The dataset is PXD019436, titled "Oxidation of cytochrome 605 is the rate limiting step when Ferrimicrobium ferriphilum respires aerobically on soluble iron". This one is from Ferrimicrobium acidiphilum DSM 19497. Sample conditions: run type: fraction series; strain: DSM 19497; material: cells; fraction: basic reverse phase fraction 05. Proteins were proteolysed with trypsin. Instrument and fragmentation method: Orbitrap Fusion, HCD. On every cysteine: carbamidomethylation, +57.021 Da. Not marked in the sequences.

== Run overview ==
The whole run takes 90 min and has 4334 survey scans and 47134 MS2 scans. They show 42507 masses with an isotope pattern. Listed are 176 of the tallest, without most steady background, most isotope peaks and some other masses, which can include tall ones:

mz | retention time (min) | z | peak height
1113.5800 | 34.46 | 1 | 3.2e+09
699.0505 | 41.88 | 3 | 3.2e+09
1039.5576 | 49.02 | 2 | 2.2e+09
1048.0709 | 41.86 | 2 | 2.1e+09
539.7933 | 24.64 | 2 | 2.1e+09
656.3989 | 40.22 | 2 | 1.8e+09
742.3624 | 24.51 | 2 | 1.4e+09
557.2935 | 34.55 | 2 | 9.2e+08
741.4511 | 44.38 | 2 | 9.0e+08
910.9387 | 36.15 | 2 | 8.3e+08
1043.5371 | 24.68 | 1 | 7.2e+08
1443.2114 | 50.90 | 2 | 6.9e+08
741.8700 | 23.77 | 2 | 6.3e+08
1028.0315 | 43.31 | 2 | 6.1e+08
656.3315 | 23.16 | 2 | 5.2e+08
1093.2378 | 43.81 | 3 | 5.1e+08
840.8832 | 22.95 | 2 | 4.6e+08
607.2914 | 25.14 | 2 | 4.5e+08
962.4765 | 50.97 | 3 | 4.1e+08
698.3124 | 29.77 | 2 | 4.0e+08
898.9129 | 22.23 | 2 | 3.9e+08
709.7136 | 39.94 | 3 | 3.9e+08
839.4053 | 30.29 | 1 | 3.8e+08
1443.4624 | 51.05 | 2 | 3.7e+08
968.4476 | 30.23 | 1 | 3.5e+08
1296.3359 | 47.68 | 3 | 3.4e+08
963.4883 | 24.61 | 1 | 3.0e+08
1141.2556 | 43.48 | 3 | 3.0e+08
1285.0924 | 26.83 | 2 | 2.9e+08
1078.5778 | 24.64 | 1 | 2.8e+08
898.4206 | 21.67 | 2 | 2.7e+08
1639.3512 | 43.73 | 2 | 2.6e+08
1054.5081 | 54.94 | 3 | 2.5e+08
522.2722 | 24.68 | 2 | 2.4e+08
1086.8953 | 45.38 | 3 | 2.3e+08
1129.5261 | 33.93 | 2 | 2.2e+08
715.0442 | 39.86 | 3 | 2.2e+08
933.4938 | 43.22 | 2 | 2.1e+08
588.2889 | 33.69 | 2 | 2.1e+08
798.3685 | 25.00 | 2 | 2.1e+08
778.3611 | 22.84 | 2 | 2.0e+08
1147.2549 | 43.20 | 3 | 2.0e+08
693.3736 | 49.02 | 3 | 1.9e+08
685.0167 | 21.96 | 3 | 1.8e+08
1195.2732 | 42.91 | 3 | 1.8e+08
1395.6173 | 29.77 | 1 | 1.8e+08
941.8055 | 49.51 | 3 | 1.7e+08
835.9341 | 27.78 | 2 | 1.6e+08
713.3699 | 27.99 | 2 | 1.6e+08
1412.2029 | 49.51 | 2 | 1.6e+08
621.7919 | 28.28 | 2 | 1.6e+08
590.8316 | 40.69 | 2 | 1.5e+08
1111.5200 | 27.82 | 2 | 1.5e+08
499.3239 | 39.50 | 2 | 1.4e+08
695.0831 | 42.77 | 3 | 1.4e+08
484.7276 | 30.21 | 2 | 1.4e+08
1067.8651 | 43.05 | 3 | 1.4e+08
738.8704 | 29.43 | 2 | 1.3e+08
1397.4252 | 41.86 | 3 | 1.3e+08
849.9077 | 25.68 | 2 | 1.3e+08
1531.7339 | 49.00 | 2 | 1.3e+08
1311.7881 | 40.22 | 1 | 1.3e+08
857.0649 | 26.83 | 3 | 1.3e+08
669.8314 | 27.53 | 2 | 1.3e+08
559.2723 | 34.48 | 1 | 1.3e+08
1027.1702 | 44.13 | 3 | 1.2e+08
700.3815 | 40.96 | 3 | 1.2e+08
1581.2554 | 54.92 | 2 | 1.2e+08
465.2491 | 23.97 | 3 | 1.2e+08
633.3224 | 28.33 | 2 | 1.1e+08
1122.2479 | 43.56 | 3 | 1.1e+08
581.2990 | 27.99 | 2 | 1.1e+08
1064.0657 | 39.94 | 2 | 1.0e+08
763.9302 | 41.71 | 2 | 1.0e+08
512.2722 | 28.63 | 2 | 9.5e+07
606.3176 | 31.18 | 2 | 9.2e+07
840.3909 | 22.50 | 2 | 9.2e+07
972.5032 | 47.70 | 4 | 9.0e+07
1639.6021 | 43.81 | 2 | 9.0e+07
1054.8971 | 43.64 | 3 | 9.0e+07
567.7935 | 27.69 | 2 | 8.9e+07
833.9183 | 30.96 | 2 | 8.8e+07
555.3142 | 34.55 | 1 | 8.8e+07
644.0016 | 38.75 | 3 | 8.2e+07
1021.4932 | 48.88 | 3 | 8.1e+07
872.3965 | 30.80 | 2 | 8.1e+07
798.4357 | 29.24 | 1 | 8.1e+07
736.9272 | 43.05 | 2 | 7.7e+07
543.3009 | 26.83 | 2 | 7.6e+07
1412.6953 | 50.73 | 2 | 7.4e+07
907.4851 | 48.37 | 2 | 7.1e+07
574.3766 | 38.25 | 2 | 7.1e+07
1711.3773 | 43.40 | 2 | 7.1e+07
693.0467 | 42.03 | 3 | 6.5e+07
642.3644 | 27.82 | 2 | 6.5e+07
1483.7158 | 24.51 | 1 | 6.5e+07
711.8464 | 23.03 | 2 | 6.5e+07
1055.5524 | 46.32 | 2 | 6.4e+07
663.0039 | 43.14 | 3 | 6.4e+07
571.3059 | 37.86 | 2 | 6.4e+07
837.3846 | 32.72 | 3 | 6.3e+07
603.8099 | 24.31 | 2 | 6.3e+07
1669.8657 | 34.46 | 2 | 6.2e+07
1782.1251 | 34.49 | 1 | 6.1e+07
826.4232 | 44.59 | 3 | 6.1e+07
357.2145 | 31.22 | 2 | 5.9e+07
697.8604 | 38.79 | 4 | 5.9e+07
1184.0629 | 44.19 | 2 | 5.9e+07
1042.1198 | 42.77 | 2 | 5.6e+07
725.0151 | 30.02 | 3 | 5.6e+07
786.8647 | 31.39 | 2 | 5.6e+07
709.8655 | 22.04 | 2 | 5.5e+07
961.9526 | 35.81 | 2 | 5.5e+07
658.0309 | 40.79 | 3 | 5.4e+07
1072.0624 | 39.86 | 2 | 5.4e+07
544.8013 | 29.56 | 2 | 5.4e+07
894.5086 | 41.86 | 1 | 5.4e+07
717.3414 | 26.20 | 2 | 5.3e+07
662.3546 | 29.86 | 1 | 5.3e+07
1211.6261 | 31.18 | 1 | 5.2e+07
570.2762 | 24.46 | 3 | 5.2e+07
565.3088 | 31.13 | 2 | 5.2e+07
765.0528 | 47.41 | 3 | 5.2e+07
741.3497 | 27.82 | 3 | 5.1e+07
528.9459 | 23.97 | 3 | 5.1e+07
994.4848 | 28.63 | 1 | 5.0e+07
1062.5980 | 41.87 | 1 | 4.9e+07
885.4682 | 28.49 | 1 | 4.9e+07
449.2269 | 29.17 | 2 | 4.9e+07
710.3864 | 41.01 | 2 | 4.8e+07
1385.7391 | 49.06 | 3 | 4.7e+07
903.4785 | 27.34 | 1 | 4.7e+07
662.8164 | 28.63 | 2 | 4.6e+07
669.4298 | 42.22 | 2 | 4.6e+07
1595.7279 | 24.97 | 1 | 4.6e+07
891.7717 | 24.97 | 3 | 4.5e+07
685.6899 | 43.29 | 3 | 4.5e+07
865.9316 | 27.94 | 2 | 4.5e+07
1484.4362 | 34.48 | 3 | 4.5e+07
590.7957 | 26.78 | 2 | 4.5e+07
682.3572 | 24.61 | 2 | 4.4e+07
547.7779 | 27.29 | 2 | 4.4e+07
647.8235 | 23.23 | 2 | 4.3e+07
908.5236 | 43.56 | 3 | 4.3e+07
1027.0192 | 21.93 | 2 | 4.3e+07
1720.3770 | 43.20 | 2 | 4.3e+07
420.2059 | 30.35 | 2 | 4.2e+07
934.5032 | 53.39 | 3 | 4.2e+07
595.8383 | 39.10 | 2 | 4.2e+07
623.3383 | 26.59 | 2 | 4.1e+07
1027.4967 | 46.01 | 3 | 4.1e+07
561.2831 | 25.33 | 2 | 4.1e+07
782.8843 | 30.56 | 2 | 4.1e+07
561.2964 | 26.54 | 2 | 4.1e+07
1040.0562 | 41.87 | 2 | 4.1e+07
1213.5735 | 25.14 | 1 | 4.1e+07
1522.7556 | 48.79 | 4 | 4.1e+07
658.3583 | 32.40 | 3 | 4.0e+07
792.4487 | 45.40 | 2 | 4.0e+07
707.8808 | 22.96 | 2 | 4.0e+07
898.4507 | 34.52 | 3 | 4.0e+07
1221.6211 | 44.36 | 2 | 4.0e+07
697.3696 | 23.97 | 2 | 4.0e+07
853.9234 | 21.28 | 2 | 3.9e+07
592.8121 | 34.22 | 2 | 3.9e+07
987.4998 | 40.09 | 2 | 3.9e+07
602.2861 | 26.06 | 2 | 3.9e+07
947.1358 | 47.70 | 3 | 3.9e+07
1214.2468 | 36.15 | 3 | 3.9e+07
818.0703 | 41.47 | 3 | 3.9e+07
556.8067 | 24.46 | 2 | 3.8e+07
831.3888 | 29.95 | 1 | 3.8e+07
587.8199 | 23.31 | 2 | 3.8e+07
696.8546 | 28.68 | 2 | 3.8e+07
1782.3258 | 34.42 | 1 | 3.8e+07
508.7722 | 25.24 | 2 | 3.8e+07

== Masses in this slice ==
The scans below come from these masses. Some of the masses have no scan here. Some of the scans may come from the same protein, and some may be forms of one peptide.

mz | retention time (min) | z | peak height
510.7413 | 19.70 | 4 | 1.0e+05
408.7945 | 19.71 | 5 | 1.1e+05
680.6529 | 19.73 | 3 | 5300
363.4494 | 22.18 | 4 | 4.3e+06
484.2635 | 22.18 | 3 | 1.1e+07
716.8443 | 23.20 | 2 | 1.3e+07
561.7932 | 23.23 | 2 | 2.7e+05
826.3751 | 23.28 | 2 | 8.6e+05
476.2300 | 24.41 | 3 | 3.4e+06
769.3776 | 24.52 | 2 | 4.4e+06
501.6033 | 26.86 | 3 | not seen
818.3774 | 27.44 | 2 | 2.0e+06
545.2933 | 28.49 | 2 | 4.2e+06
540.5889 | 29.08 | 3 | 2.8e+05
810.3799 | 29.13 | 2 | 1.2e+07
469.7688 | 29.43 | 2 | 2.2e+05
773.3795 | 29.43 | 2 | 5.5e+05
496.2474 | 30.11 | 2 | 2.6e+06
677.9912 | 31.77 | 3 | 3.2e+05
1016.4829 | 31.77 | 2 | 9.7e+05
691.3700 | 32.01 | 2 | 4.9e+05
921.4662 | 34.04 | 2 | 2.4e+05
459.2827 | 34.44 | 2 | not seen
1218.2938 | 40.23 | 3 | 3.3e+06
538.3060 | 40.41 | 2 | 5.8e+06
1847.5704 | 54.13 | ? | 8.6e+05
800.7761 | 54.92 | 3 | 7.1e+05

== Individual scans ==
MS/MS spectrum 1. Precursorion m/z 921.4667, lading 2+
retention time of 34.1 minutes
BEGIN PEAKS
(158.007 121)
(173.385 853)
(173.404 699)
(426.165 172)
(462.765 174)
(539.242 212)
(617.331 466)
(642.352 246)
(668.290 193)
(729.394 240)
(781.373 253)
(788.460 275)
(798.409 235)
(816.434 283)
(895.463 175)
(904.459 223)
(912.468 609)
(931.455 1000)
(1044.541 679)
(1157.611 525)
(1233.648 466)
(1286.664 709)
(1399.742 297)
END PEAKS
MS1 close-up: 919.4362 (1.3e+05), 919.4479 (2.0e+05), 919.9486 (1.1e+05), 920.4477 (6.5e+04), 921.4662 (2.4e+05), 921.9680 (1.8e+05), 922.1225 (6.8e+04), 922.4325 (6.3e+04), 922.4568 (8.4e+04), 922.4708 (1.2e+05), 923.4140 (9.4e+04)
Interpreted peaks:
b(4)-17 426.165
b(5)-17 539.242
y(5) 642.352
b(6)-17 668.290
y(6) 729.394
b(7)-17 781.373
b(7) 798.409
y(7) 816.434
precursor-18^2+ 912.468
y(8) 931.455
y(9) 1044.541
y(10) 1157.611
y(11) 1286.664
y(12) 1399.742
Plausible peptides:
  QADQLELIDSSPQ(deam)QLR, 50%
  QADQLELIDSSPQQ(deam)LR, 45%

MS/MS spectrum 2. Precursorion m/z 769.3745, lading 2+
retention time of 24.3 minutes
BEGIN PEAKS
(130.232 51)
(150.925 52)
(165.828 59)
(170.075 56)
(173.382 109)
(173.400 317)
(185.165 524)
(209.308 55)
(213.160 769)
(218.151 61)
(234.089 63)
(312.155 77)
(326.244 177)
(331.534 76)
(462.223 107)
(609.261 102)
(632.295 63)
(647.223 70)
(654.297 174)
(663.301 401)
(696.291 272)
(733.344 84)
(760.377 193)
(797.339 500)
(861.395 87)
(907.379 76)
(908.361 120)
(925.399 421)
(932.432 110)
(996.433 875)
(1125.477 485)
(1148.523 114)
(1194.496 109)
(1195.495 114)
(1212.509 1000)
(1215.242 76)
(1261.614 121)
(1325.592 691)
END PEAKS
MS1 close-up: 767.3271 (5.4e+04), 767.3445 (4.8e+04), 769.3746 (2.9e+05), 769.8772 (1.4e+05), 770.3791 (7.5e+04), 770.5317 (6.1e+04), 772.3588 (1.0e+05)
Interpreted peaks:
a(2) 185.165
b(2) 213.160
y(2) 218.151
b(3) 326.244
y(4) 462.223
y(5) 609.261
y(6)-64 632.295
y(12)-18^2+ 654.297
y(12)^2+ 663.301
y(6) 696.291
y(7)-64 733.344
precursor-18^2+ 760.377
y(7) 797.339
y(8)-64 861.395
y(8)-18 907.379
y(8)-17 908.361
y(8) 925.399
y(9)-64 932.432
y(9) 996.433
y(10) 1125.477
y(11)-18 1194.496
y(11)-17 1195.495
y(11) 1212.509
y(12) 1325.592
Plausible peptides:
  LVLSEAQTSM(ox)N(deam)EAK, 95%

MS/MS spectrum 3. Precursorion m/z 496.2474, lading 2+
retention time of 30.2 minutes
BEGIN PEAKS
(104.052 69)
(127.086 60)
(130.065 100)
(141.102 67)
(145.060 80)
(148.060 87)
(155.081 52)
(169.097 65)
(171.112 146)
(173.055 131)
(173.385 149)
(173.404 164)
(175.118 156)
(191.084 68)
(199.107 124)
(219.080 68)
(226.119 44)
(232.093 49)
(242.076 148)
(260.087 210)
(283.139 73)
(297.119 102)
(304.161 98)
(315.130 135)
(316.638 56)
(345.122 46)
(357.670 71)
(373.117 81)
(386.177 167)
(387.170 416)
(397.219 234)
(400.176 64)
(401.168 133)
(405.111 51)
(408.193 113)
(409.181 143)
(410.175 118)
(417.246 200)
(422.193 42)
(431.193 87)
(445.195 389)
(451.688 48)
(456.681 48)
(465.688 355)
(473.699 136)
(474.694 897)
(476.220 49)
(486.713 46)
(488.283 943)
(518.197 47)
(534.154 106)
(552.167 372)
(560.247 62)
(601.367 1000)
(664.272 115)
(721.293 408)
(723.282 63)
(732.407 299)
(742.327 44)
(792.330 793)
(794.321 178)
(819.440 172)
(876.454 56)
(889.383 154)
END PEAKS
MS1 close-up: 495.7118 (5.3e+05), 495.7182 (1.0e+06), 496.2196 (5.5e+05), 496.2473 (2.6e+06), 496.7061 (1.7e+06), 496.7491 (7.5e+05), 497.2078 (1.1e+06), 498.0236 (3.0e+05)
Interpreted peaks:
immonium M 104.052
a(2) 145.060
b(2) 173.055
y(1) 175.118
a(3) 232.093
b(3)-18 242.076
b(3) 260.087
y(2) 304.161
b(4)-18 373.117
y(3) 417.246
y(4) 488.283
y(5) 601.367
y(6) 732.407
y(7) 819.440
y(8) 876.454
Plausible peptides:
  N(deam)GSMLAIER, 99%

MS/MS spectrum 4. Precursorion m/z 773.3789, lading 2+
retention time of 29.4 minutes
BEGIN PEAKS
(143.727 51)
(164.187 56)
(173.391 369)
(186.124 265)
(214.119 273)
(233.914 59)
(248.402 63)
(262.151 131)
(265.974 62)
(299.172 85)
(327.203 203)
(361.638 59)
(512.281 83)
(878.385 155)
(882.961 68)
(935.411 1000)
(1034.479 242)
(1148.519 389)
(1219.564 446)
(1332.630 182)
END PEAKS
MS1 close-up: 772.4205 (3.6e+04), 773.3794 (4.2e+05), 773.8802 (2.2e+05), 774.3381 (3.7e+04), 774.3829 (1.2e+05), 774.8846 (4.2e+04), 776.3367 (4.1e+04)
Interpreted peaks:
a(2) 186.124
b(2) 214.119
y(2) 262.151
int(LAN) 299.172
b(3) 327.203
b(5) 512.281
y(8) 878.385
y(9) 935.411
y(10) 1034.479
y(11) 1148.519
y(12) 1219.564
y(13) 1332.630
Plausible peptides:
  NVLANVGGDDITDSR, 99%

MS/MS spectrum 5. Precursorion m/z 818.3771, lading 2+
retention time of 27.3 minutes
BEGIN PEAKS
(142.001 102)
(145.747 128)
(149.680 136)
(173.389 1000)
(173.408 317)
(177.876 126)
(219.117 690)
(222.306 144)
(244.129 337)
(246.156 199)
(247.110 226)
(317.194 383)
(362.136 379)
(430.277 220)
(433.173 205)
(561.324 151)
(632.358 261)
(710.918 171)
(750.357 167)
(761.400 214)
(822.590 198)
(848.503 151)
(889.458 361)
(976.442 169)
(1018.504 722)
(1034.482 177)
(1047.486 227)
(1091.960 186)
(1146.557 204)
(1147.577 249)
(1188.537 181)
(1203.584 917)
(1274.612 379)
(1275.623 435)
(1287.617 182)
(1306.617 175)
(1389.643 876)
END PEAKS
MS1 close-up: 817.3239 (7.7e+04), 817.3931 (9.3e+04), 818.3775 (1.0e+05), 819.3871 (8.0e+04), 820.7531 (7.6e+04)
Interpreted peaks:
a(2) 219.117
y(2) 246.156
b(2) 247.110
y(3) 317.194
b(3) 362.136
y(4) 430.277
b(4) 433.173
y(5) 561.324
y(6) 632.358
y(7) 761.400
y(8) 889.458
y(9) 1018.504
y(10) 1146.557
y(11) 1203.584
y(12) 1274.612
y(12) 13C 1275.623
y(13) 1389.643
Plausible peptides:
  M(ox)VDAGQEQEAMLAAR, 99%

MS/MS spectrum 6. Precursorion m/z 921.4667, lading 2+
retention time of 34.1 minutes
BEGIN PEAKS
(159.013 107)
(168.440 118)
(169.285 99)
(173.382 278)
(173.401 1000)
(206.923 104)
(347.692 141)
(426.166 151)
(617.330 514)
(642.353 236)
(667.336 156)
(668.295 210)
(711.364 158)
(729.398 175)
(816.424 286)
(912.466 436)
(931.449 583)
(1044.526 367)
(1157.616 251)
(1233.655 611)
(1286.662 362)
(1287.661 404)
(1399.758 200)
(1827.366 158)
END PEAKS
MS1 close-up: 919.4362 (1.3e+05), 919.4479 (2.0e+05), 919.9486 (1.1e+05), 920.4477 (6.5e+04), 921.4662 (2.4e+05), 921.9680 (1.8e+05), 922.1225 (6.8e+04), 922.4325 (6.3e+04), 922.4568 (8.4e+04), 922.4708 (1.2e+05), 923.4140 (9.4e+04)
Interpreted peaks:
b(4)-17 426.166
y(5) 642.353
b(6)-17 668.295
y(6) 729.398
y(7) 816.424
precursor-18^2+ 912.466
y(8) 931.449
y(9) 1044.526
y(10) 1157.616
y(11) 1286.662
y(11) 13C 1287.661
y(12) 1399.758
Plausible peptides:
  QADQLELIDSSPQ(deam)QLR, 55%
  QADQLELIDSSPQQ(deam)LR, 45%

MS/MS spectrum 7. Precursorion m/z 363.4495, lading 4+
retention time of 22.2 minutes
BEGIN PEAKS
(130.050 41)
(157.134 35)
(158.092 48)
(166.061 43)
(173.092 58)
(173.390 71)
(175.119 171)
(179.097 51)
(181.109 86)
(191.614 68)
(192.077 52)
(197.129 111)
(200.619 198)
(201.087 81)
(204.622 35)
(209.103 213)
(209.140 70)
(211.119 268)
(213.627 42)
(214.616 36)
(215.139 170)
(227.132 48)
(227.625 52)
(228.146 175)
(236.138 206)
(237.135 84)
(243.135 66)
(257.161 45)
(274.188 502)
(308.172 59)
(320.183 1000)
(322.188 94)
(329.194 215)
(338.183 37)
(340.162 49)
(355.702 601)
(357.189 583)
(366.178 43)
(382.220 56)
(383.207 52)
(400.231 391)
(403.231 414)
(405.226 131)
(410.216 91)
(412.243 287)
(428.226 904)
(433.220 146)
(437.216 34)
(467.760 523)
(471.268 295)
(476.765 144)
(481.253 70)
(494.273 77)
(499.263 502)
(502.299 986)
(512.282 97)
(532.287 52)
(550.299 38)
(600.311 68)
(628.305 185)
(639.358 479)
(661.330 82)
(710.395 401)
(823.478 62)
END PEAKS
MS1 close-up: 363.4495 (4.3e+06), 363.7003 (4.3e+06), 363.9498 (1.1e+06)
Interpreted peaks:
y(1)-17 158.092
int(EA-28) 173.092
y(1) 175.119
b(3)^2+ 179.097
int(AH-28) 181.109
int(EA) 201.087
int(AH) 209.103
int(HV-28) 209.140
b(2)-17 211.119
b(4)^2+ 214.616
int(EL-28) 215.139
b(2) 228.146
int(HV) 237.135
int(EL) 243.135
y(2)-17 257.161
y(2) 274.188
int(AHV) 308.172
y(5)^2+ 320.183
int(LAH) 322.188
a(3) 329.194
b(3)-17 340.162
y(6)^2+ 355.702
b(3) 357.189
int(HVE) 366.178
a(4) 400.231
y(3) 403.231
b(4)-18 410.216
y(7)^2+ 412.243
b(4) 428.226
int(AHVE) 437.216
y(8)-18^2+ 467.760
a(5) 471.268
y(8)^2+ 476.765
b(5)-18 481.253
b(5) 499.263
y(4) 502.299
y(9)^2+ 512.282
a(6) 600.311
b(6) 628.305
y(5) 639.358
y(6) 710.395
y(7) 823.478
Plausible peptides:
  AREAAELAHVEVR, 99%

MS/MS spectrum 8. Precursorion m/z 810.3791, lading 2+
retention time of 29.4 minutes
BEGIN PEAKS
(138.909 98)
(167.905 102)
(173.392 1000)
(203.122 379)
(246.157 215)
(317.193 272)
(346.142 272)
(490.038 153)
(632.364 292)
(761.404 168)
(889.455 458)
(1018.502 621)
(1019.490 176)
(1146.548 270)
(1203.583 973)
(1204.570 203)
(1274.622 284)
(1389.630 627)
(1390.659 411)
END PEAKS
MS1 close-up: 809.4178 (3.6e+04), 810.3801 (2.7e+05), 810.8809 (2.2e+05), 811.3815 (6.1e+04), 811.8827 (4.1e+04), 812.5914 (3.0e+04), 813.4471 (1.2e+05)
Against scan 5, this peptide measures about 16.00 Da lighter. The peaks in common include scan 5's y(6), y(7), y(8), y(9), y(10), y(11), y(12) and y(13). Shifted by that mass: scan 5's b(3) to 346.142.
Interpreted peaks:
a(2) 203.122
y(2) 246.157
y(3) 317.193
b(3) 346.142
y(6) 632.364
y(7) 761.404
y(8) 889.455
y(9) 1018.502
y(10) 1146.548
y(11) 1203.583
y(12) 1274.622
y(13) 1389.630
Plausible peptides:
  MVDAGQEQEAMLAAR, 99%

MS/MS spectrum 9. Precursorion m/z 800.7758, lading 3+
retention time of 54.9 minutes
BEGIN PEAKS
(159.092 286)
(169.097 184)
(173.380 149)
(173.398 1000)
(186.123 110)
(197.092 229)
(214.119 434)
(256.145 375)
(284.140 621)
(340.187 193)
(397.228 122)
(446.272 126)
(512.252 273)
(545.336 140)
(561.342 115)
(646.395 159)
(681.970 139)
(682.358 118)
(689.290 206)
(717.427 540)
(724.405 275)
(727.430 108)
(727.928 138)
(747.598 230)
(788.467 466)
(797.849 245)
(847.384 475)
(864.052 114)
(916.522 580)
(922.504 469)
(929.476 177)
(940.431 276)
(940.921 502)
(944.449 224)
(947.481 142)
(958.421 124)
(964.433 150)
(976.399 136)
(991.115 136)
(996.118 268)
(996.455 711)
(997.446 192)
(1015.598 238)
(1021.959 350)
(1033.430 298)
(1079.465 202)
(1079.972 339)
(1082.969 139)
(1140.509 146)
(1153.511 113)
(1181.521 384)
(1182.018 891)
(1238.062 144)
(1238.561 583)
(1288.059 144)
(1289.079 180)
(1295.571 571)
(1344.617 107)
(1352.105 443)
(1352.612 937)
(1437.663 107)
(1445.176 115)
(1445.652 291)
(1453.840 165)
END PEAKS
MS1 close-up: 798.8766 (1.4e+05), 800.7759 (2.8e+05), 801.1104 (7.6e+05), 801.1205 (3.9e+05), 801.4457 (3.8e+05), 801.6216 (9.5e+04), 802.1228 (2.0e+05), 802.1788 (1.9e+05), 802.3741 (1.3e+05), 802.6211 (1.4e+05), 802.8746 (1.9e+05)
Interpreted peaks:
y(4) 446.272
y(5) 545.336
y(6) 646.395
y(7) 717.427
y(14)^2+ 727.430
y(14)^2+ 13C 727.928
y(8) 788.467
y(9) 916.522
b(9)-18 929.476
b(9) 947.481
y(10) 1015.598
y(14) 1453.840
Plausible peptides:
  EANSLFATLPIEVVQAATVTLGR, 90%

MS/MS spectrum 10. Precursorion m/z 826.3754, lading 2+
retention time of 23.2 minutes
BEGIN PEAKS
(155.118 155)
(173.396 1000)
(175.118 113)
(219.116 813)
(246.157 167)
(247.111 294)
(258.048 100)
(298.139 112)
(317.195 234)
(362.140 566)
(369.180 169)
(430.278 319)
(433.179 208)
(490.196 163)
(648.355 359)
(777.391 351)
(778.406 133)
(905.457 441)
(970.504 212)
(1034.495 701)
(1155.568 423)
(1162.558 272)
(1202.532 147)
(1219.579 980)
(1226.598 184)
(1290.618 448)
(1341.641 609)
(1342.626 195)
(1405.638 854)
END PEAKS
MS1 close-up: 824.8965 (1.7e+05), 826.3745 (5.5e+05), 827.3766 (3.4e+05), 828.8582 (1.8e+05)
Against scan 5, this peptide measures about 16.00 Da heavier. Shared peaks include that scan's b(2), b(3), b(4), y(2), y(3) and y(4). Shifted by that mass: that scan's y(6) to 648.355, y(7) to 777.391, y(8) to 905.457, y(9) to 1034.495, y(10) to 1162.558.
Interpreted peaks:
y(1) 175.118
a(2) 219.116
y(2) 246.157
b(2) 247.111
b(3)-64 298.139
y(3) 317.195
b(3) 362.140
b(4)-64 369.180
y(4) 430.278
b(4) 433.179
b(5) 490.196
y(6) 648.355
y(7) 777.391
y(8) 905.457
y(9)-64 970.504
y(9) 1034.495
y(10) 1162.558
y(11)-17 1202.532
y(11) 1219.579
y(12) 1290.618
y(13)-64 1341.641
y(13) 1405.638
Plausible peptides:
  M(ox)VDAGQEQEAM(ox)LAAR, 99%

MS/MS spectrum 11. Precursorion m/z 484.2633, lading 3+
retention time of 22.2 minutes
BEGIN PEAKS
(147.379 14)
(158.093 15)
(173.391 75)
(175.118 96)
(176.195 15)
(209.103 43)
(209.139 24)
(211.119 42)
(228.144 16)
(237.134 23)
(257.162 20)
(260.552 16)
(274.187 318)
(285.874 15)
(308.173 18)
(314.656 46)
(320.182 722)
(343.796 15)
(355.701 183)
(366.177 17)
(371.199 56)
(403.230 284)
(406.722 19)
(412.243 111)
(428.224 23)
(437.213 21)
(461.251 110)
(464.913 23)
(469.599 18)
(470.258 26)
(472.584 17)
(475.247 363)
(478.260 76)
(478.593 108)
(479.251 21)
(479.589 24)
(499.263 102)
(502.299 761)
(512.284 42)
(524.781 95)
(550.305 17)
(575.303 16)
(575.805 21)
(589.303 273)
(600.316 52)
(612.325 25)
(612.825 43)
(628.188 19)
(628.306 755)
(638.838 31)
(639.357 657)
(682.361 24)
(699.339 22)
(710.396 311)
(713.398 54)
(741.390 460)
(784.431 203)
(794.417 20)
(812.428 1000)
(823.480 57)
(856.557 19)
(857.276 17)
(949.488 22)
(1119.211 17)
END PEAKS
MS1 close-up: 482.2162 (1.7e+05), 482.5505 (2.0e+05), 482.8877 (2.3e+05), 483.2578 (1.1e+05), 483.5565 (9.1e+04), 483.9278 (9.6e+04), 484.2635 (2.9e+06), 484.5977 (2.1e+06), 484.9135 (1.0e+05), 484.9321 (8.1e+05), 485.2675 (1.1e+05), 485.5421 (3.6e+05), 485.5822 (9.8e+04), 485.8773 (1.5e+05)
The same neutral mass as scan 7, at another charge and at about the same time. Shared peaks include scan 7's y(4), y(5), y(5)^2+, y(6), y(6)^2+, y(7), y(7)^2+ and y(9)^2+.
Interpreted peaks:
y(1)-17 158.093
y(1) 175.118
int(AH) 209.103
int(HV-28) 209.139
b(2)-17 211.119
b(2) 228.144
int(HV) 237.134
y(2)-17 257.162
y(2) 274.187
int(AHV) 308.173
b(6)^2+ 314.656
y(5)^2+ 320.182
y(6)^2+ 355.701
int(HVE) 366.177
b(7)^2+ 371.199
y(3) 403.230
b(8)^2+ 406.722
y(7)^2+ 412.243
b(4) 428.224
int(AHVE) 437.213
b(9)^2+ 475.247
precursor-18^3+ 478.260
precursor-17^3+ 478.593
b(5) 499.263
y(4) 502.299
y(9)^2+ 512.284
b(10)^2+ 524.781
b(11)^2+ 589.303
y(11)^2+ 612.325
b(6) 628.306
b(12)^2+ 638.838
y(5) 639.357
y(6) 710.396
a(7) 713.398
b(7) 741.390
a(8) 784.431
b(8)-18 794.417
b(8) 812.428
y(7) 823.480
b(9) 949.488
Plausible peptides:
  AREAAELAHVEVR, 99%

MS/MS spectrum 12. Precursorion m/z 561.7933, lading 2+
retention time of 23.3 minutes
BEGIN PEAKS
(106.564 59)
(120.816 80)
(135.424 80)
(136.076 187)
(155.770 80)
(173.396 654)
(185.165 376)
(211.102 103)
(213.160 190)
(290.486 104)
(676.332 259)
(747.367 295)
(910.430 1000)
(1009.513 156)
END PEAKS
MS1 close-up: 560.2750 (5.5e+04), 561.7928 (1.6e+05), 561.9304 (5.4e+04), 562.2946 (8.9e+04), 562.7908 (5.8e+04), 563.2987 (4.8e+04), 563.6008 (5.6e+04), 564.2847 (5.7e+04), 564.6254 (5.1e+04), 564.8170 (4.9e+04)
Interpreted peaks:
immonium Y 136.076
a(2) 185.165
b(2) 213.160
y(6) 676.332
y(7) 747.367
y(8) 910.430
y(9) 1009.513
Plausible peptides:
  IVYADGTVER, 90%

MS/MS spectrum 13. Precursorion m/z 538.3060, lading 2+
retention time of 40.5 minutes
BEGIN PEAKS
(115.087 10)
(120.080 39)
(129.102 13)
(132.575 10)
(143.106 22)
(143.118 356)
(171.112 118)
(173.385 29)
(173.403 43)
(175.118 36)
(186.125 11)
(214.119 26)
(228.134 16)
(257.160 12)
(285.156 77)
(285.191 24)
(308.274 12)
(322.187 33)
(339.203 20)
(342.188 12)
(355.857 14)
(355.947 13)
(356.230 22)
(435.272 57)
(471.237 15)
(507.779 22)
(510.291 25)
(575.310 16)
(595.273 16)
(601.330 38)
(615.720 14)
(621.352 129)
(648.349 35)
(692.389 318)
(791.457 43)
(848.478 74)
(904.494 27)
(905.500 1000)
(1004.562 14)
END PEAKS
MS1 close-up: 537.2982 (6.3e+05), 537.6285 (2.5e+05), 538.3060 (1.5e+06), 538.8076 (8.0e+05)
Interpreted peaks:
immonium F 120.080
a(2) 143.118
b(2) 171.112
y(1) 175.118
int(VGG) 214.119
b(3) 228.134
a(4) 257.160
b(4) 285.156
y(2) 322.187
y(3) 435.272
y(4) 621.352
y(5) 692.389
y(6) 791.457
y(7) 848.478
y(8) 905.500
y(9) 1004.562
Plausible peptides:
  AVGGVAWLFR, 99%

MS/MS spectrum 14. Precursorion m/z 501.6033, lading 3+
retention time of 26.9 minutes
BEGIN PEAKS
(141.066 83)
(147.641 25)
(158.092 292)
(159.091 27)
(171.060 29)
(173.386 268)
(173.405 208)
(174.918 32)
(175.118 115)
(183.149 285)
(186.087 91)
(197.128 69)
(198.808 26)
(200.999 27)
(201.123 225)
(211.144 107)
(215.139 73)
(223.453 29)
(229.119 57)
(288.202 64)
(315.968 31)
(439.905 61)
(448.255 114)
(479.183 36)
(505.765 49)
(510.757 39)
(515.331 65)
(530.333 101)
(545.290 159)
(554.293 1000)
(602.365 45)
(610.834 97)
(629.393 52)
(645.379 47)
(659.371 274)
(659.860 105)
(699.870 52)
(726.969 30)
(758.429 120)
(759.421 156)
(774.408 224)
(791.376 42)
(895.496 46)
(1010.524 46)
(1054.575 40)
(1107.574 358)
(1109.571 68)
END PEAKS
Interpreted peaks:
a(2) 158.092
y(1) 175.118
int(PI-28) 183.149
b(2) 186.087
int(EV-28) 201.123
int(PI) 211.144
int(EV) 229.119
y(7)^2+ 448.255
y(8)^2+ 505.765
y(4) 530.333
y(9)-18^2+ 545.290
y(9)^2+ 554.293
y(10)^2+ 610.834
y(5) 629.393
y(11)^2+ 659.371
y(6) 758.429
y(7) 895.496
y(8) 1010.524
y(9) 1107.574
Plausible peptides:
  NAPIPDHEVIIER, 99%

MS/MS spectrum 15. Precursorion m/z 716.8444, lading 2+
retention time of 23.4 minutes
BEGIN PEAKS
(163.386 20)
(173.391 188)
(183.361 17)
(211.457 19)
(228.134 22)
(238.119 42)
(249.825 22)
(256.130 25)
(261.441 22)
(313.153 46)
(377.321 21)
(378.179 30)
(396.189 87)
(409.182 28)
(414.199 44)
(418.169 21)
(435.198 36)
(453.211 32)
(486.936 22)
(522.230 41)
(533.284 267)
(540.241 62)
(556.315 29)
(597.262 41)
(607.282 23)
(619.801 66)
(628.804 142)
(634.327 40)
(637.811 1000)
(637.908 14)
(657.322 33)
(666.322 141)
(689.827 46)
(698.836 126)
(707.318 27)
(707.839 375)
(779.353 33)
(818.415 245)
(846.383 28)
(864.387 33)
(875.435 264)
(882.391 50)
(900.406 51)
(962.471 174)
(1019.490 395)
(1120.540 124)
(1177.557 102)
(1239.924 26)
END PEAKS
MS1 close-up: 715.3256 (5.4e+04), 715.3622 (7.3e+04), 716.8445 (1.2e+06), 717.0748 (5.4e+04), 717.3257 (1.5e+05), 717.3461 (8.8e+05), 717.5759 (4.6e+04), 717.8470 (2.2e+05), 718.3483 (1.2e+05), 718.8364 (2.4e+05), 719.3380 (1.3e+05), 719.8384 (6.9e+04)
Interpreted peaks:
a(3) 228.134
b(3)-18 238.119
b(3) 256.130
b(4) 313.153
b(5)-18 396.189
b(5) 414.199
b(6)-18 453.211
y(5) 533.284
b(7)-18 540.241
b(8)-18 597.262
y(14)-18^2+ 628.804
y(6) 634.327
y(14)^2+ 637.811
y(15)-18^2+ 657.322
y(15)^2+ 666.322
precursor-18^2+ 707.839
y(8) 818.415
y(9) 875.435
b(11)-18 882.391
b(11) 900.406
y(10) 962.471
y(11) 1019.490
y(12) 1120.540
y(13) 1177.557
Plausible peptides:
  TGPGTGSGPSTPGGFR, 99%

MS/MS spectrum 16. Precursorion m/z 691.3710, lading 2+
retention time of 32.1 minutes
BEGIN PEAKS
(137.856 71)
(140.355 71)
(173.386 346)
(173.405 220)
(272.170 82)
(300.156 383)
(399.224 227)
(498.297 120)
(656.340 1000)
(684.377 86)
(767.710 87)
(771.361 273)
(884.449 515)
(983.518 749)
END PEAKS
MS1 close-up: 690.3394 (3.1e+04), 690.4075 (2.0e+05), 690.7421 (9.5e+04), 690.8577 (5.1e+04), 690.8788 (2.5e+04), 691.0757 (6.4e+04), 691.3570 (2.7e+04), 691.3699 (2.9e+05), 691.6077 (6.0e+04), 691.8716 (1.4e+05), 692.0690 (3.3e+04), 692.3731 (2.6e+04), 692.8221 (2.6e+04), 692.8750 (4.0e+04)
Interpreted peaks:
y(2) 272.170
b(3) 300.156
b(4) 399.224
b(5) 498.297
y(6) 656.340
y(7) 771.361
y(8) 884.449
y(9) 983.518
Plausible peptides:
  ADLVVIDPSAEPR, 99%

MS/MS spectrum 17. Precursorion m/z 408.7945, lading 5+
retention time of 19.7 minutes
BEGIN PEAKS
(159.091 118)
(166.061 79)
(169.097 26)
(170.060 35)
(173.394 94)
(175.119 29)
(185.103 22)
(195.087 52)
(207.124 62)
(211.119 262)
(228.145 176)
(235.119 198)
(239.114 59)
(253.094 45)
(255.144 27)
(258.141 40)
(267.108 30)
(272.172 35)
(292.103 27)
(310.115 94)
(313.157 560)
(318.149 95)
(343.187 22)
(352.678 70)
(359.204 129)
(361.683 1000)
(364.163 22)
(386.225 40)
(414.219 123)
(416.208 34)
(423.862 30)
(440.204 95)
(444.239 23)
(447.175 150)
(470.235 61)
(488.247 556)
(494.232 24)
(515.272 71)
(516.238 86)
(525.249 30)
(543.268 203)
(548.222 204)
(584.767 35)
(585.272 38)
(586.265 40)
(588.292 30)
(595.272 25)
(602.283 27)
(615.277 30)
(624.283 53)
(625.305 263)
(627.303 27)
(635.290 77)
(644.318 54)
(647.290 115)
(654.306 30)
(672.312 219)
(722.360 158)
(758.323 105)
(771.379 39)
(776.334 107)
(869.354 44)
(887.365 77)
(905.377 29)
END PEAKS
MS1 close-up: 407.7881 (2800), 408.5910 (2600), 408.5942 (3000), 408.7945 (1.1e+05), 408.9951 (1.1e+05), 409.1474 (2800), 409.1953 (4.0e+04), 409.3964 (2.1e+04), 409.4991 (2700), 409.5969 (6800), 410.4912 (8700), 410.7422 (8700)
Interpreted peaks:
immonium W 159.091
y(1) 175.119
int(HG) 195.087
int(PH-28) 207.124
b(2)-17 211.119
b(2) 228.145
int(PH) 235.119
int(TH) 239.114
int(HD) 253.094
y(2)-17 255.144
int(HE) 267.108
y(2) 272.172
int(GHD) 310.115
y(5)^2+ 313.157
int(RW) 343.187
y(6)-18^2+ 352.678
y(3) 359.204
y(6)^2+ 361.683
int(PHE) 364.163
y(11)^3+ 423.862
b(11)^3+ 440.204
int(HGHD) 447.175
y(4)-18 470.235
y(4) 488.247
a(4) 515.272
y(9)^2+ 516.238
b(4) 543.268
y(10)^2+ 584.767
y(10)^2+ 13C 585.272
b(10)^2+ 602.283
y(5) 625.305
y(11)^2+ 635.290
a(5) 644.318
b(5)-18 654.306
b(5) 672.312
y(6) 722.360
b(6) 771.379
Plausible peptides:
  ARWQ(deam)EVTHGHDPHESPR, 98%

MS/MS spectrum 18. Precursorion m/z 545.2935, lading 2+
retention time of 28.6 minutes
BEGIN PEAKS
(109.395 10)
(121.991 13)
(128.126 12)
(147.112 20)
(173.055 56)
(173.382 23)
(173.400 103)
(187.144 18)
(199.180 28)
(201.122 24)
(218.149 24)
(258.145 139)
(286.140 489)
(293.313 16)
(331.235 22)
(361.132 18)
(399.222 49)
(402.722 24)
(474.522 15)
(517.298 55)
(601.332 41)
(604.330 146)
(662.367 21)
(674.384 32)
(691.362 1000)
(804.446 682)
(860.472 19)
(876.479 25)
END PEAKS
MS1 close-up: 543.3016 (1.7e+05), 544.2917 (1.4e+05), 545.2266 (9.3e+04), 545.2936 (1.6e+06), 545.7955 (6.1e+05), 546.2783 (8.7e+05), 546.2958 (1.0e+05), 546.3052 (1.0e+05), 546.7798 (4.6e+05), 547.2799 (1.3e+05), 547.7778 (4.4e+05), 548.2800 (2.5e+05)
Interpreted peaks:
y(1) 147.112
b(2) 173.055
y(2)-17 201.122
y(2) 218.149
a(3) 258.145
b(3) 286.140
y(3) 331.235
b(4) 399.222
y(8)^2+ 402.722
y(5) 517.298
y(6) 604.330
y(7) 691.362
y(8) 804.446
Plausible peptides:
  DGLISSGELAK, 99%

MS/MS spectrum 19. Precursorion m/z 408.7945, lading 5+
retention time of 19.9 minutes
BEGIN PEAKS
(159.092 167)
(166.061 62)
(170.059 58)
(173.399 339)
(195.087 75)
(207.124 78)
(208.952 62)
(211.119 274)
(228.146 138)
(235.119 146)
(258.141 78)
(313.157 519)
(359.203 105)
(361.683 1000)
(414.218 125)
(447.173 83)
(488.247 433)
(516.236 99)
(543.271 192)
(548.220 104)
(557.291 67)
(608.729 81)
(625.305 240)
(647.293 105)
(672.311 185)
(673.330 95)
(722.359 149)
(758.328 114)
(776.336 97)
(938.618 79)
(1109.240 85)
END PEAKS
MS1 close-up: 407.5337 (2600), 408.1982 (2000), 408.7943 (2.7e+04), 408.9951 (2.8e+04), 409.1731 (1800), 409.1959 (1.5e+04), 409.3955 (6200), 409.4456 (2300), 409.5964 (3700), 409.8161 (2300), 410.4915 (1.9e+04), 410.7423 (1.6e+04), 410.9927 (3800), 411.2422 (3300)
Same precursor as scan 17 and at about the same time. Shared peaks include scan 17's b(5), y(3), y(4), y(5), y(5)^2+, y(6), y(6)^2+ and y(9)^2+.
Interpreted peaks:
immonium W 159.092
int(HG) 195.087
int(PH-28) 207.124
b(2)-17 211.119
b(2) 228.146
int(PH) 235.119
y(5)^2+ 313.157
y(3) 359.203
y(6)^2+ 361.683
int(HGHD) 447.173
y(4) 488.247
y(9)^2+ 516.236
b(4) 543.271
y(5) 625.305
b(5) 672.311
y(6) 722.359
Plausible peptides:
  ARWQ(deam)EVTHGHDPHESPR, 90%

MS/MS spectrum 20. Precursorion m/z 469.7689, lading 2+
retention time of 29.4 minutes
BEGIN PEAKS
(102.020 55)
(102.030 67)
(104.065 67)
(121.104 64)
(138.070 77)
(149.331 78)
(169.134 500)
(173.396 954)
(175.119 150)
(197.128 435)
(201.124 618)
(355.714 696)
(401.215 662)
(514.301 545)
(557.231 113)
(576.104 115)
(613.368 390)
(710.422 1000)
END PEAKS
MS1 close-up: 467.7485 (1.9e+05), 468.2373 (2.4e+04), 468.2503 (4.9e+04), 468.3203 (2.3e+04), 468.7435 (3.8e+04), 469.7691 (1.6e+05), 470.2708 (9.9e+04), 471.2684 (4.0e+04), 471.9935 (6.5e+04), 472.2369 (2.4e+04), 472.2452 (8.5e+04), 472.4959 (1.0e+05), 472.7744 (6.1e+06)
Interpreted peaks:
int(PV-28) 169.134
y(1) 175.119
int(PV) 197.128
a(2) 201.124
y(6)^2+ 355.714
y(3) 401.215
y(4) 514.301
y(5) 613.368
y(6) 710.422
Plausible peptides:
  DIPVIPQ(deam)R, 98%

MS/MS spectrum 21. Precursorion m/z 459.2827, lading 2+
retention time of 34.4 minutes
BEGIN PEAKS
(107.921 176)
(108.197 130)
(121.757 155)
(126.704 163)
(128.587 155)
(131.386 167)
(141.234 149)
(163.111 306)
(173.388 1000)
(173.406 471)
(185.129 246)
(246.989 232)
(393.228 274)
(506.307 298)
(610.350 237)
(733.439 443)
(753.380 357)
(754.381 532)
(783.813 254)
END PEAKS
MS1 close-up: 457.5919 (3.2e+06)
Interpreted peaks:
b(2) 185.129
y(3) 393.228
y(4) 506.307
y(6) 733.439
Plausible peptides:
  LANLLFAR, 70%

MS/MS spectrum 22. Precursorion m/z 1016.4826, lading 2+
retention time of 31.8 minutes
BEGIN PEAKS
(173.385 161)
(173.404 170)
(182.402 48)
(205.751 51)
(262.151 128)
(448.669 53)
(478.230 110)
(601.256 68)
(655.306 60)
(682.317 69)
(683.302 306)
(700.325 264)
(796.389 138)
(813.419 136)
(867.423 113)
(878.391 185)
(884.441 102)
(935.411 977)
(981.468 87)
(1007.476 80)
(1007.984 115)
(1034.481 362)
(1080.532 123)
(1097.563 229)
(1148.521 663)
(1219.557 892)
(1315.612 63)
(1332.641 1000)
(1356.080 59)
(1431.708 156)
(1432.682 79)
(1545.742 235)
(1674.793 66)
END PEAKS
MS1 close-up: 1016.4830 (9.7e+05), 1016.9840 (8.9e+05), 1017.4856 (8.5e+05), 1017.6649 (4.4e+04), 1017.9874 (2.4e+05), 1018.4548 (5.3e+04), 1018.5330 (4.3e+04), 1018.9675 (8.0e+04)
Relative to scan 4, the neutral mass is about 486.21 Da heavier. Shared peaks include scan 4's y(2), y(8), y(9), y(10), y(11), y(12) and y(13). Shifted by that mass: that scan's b(2) to 700.325 (b(7) here), b(3) to 813.419 (b(8) here).
Interpreted peaks:
y(2) 262.151
y(4) 478.230
b(6) 601.256
b(7)-18 682.317
b(7)-17 683.302
b(7) 700.325
b(8)-17 796.389
b(8) 813.419
b(9)-17 867.423
y(8) 878.391
b(9) 884.441
y(9) 935.411
b(10)-17 981.468
precursor-18^2+ 1007.476
precursor-17^2+ 1007.984
y(10) 1034.481
b(11)-17 1080.532
b(11) 1097.563
y(11) 1148.521
y(12) 1219.557
y(13)-17 1315.612
y(13) 1332.641
y(14) 1431.708
y(15) 1545.742
y(16) 1674.793
Plausible peptides:
  AANTENVLANVGGDDITDSR, 99%

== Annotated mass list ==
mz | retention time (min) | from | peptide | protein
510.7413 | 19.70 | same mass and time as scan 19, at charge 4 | ARWQ(deam)EVTHGHDPHESPR | nuoL
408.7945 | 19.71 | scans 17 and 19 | ARWQ(deam)EVTHGHDPHESPR | nuoL
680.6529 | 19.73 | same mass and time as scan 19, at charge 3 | ARWQ(deam)EVTHGHDPHESPR | nuoL
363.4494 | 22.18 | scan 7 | AREAAELAHVEVR | infB
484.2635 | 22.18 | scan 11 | AREAAELAHVEVR | infB
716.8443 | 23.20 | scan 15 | TGPGTGSGPSTPGGFR | infB
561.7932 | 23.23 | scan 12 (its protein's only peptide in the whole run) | IVYADGTVER | Prenyltransferase (A0A0D8FTA1) (rests on one peptide)
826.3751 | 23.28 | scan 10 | M(ox)VDAGQEQEAM(ox)LAAR | infB
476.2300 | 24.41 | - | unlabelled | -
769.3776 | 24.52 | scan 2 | LVLSEAQTSM(ox)N(deam)EAK | DUF2017 domain-containing protein (A0A0D8FR40)
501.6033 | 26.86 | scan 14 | NAPIPDHEVIIER | infB
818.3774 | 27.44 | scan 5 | M(ox)VDAGQEQEAMLAAR | infB
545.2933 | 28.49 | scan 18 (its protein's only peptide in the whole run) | DGLISSGELAK | Putative GTPase (A0A0D8FX37) (rests on one peptide)
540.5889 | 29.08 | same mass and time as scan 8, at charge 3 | MVDAGQEQEAMLAAR | infB
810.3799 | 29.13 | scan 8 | MVDAGQEQEAMLAAR | infB
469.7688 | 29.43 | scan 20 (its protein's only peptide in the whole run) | DIPVIPQ(deam)R | kdpD2 (rests on one peptide)
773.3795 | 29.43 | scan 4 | NVLANVGGDDITDSR | gcvT
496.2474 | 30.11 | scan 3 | N(deam)GSMLAIER | gcvT
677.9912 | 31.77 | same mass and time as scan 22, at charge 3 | AANTENVLANVGGDDITDSR | gcvT
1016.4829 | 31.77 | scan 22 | AANTENVLANVGGDDITDSR | gcvT
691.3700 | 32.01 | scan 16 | ADLVVIDPSAEPR | pyrC
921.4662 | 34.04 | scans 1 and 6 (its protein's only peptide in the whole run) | QADQLELIDSSPQ(deam)QLR (site uncertain) | kdpD2 (rests on one peptide)
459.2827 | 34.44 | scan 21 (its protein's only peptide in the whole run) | LANLLFAR (uncertain) | fabG5, if the peptide is right (rests on one peptide)
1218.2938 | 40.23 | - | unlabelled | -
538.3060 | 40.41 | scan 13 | AVGGVAWLFR | nuoL
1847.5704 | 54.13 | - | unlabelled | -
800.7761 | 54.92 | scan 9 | EANSLFATLPIEVVQAATVTLGR | pyrC

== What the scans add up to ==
- Scans 1, 6 and 20: 2 peptides of Sensor protein KdpD (kdpD2, A0A0D8FTI1). These scans cover residues 64-71 and 164-179 of its 380 residues.
- Scans 3, 4 and 22: 3 peptides of aminomethyltransferase (gcvT, A0A0D8FXL8). These scans cover residues 115-134 and 329-337 of its 346 residues.
- Scans 5, 7, 8, 10, 11, 14 and 15: 4 peptides of Translation initiation factor IF-2 (infB, A0A0D8FYI4). These scans cover residues 249-264, 322-334, 387-401 and 785-797 of its 919 residues.
- Scans 9 and 16: 2 peptides of Dihydroorotase (pyrC, A0A0D8FVS4). These scans cover residues 106-128 and 388-400 of its 442 residues.
- Scans 13, 17 and 19: 2 peptides of NADH-quinone oxidoreductase subunit L (nuoL, A0A0D8FYQ5). These scans cover residues 438-454 and 578-587 of its 625 residues.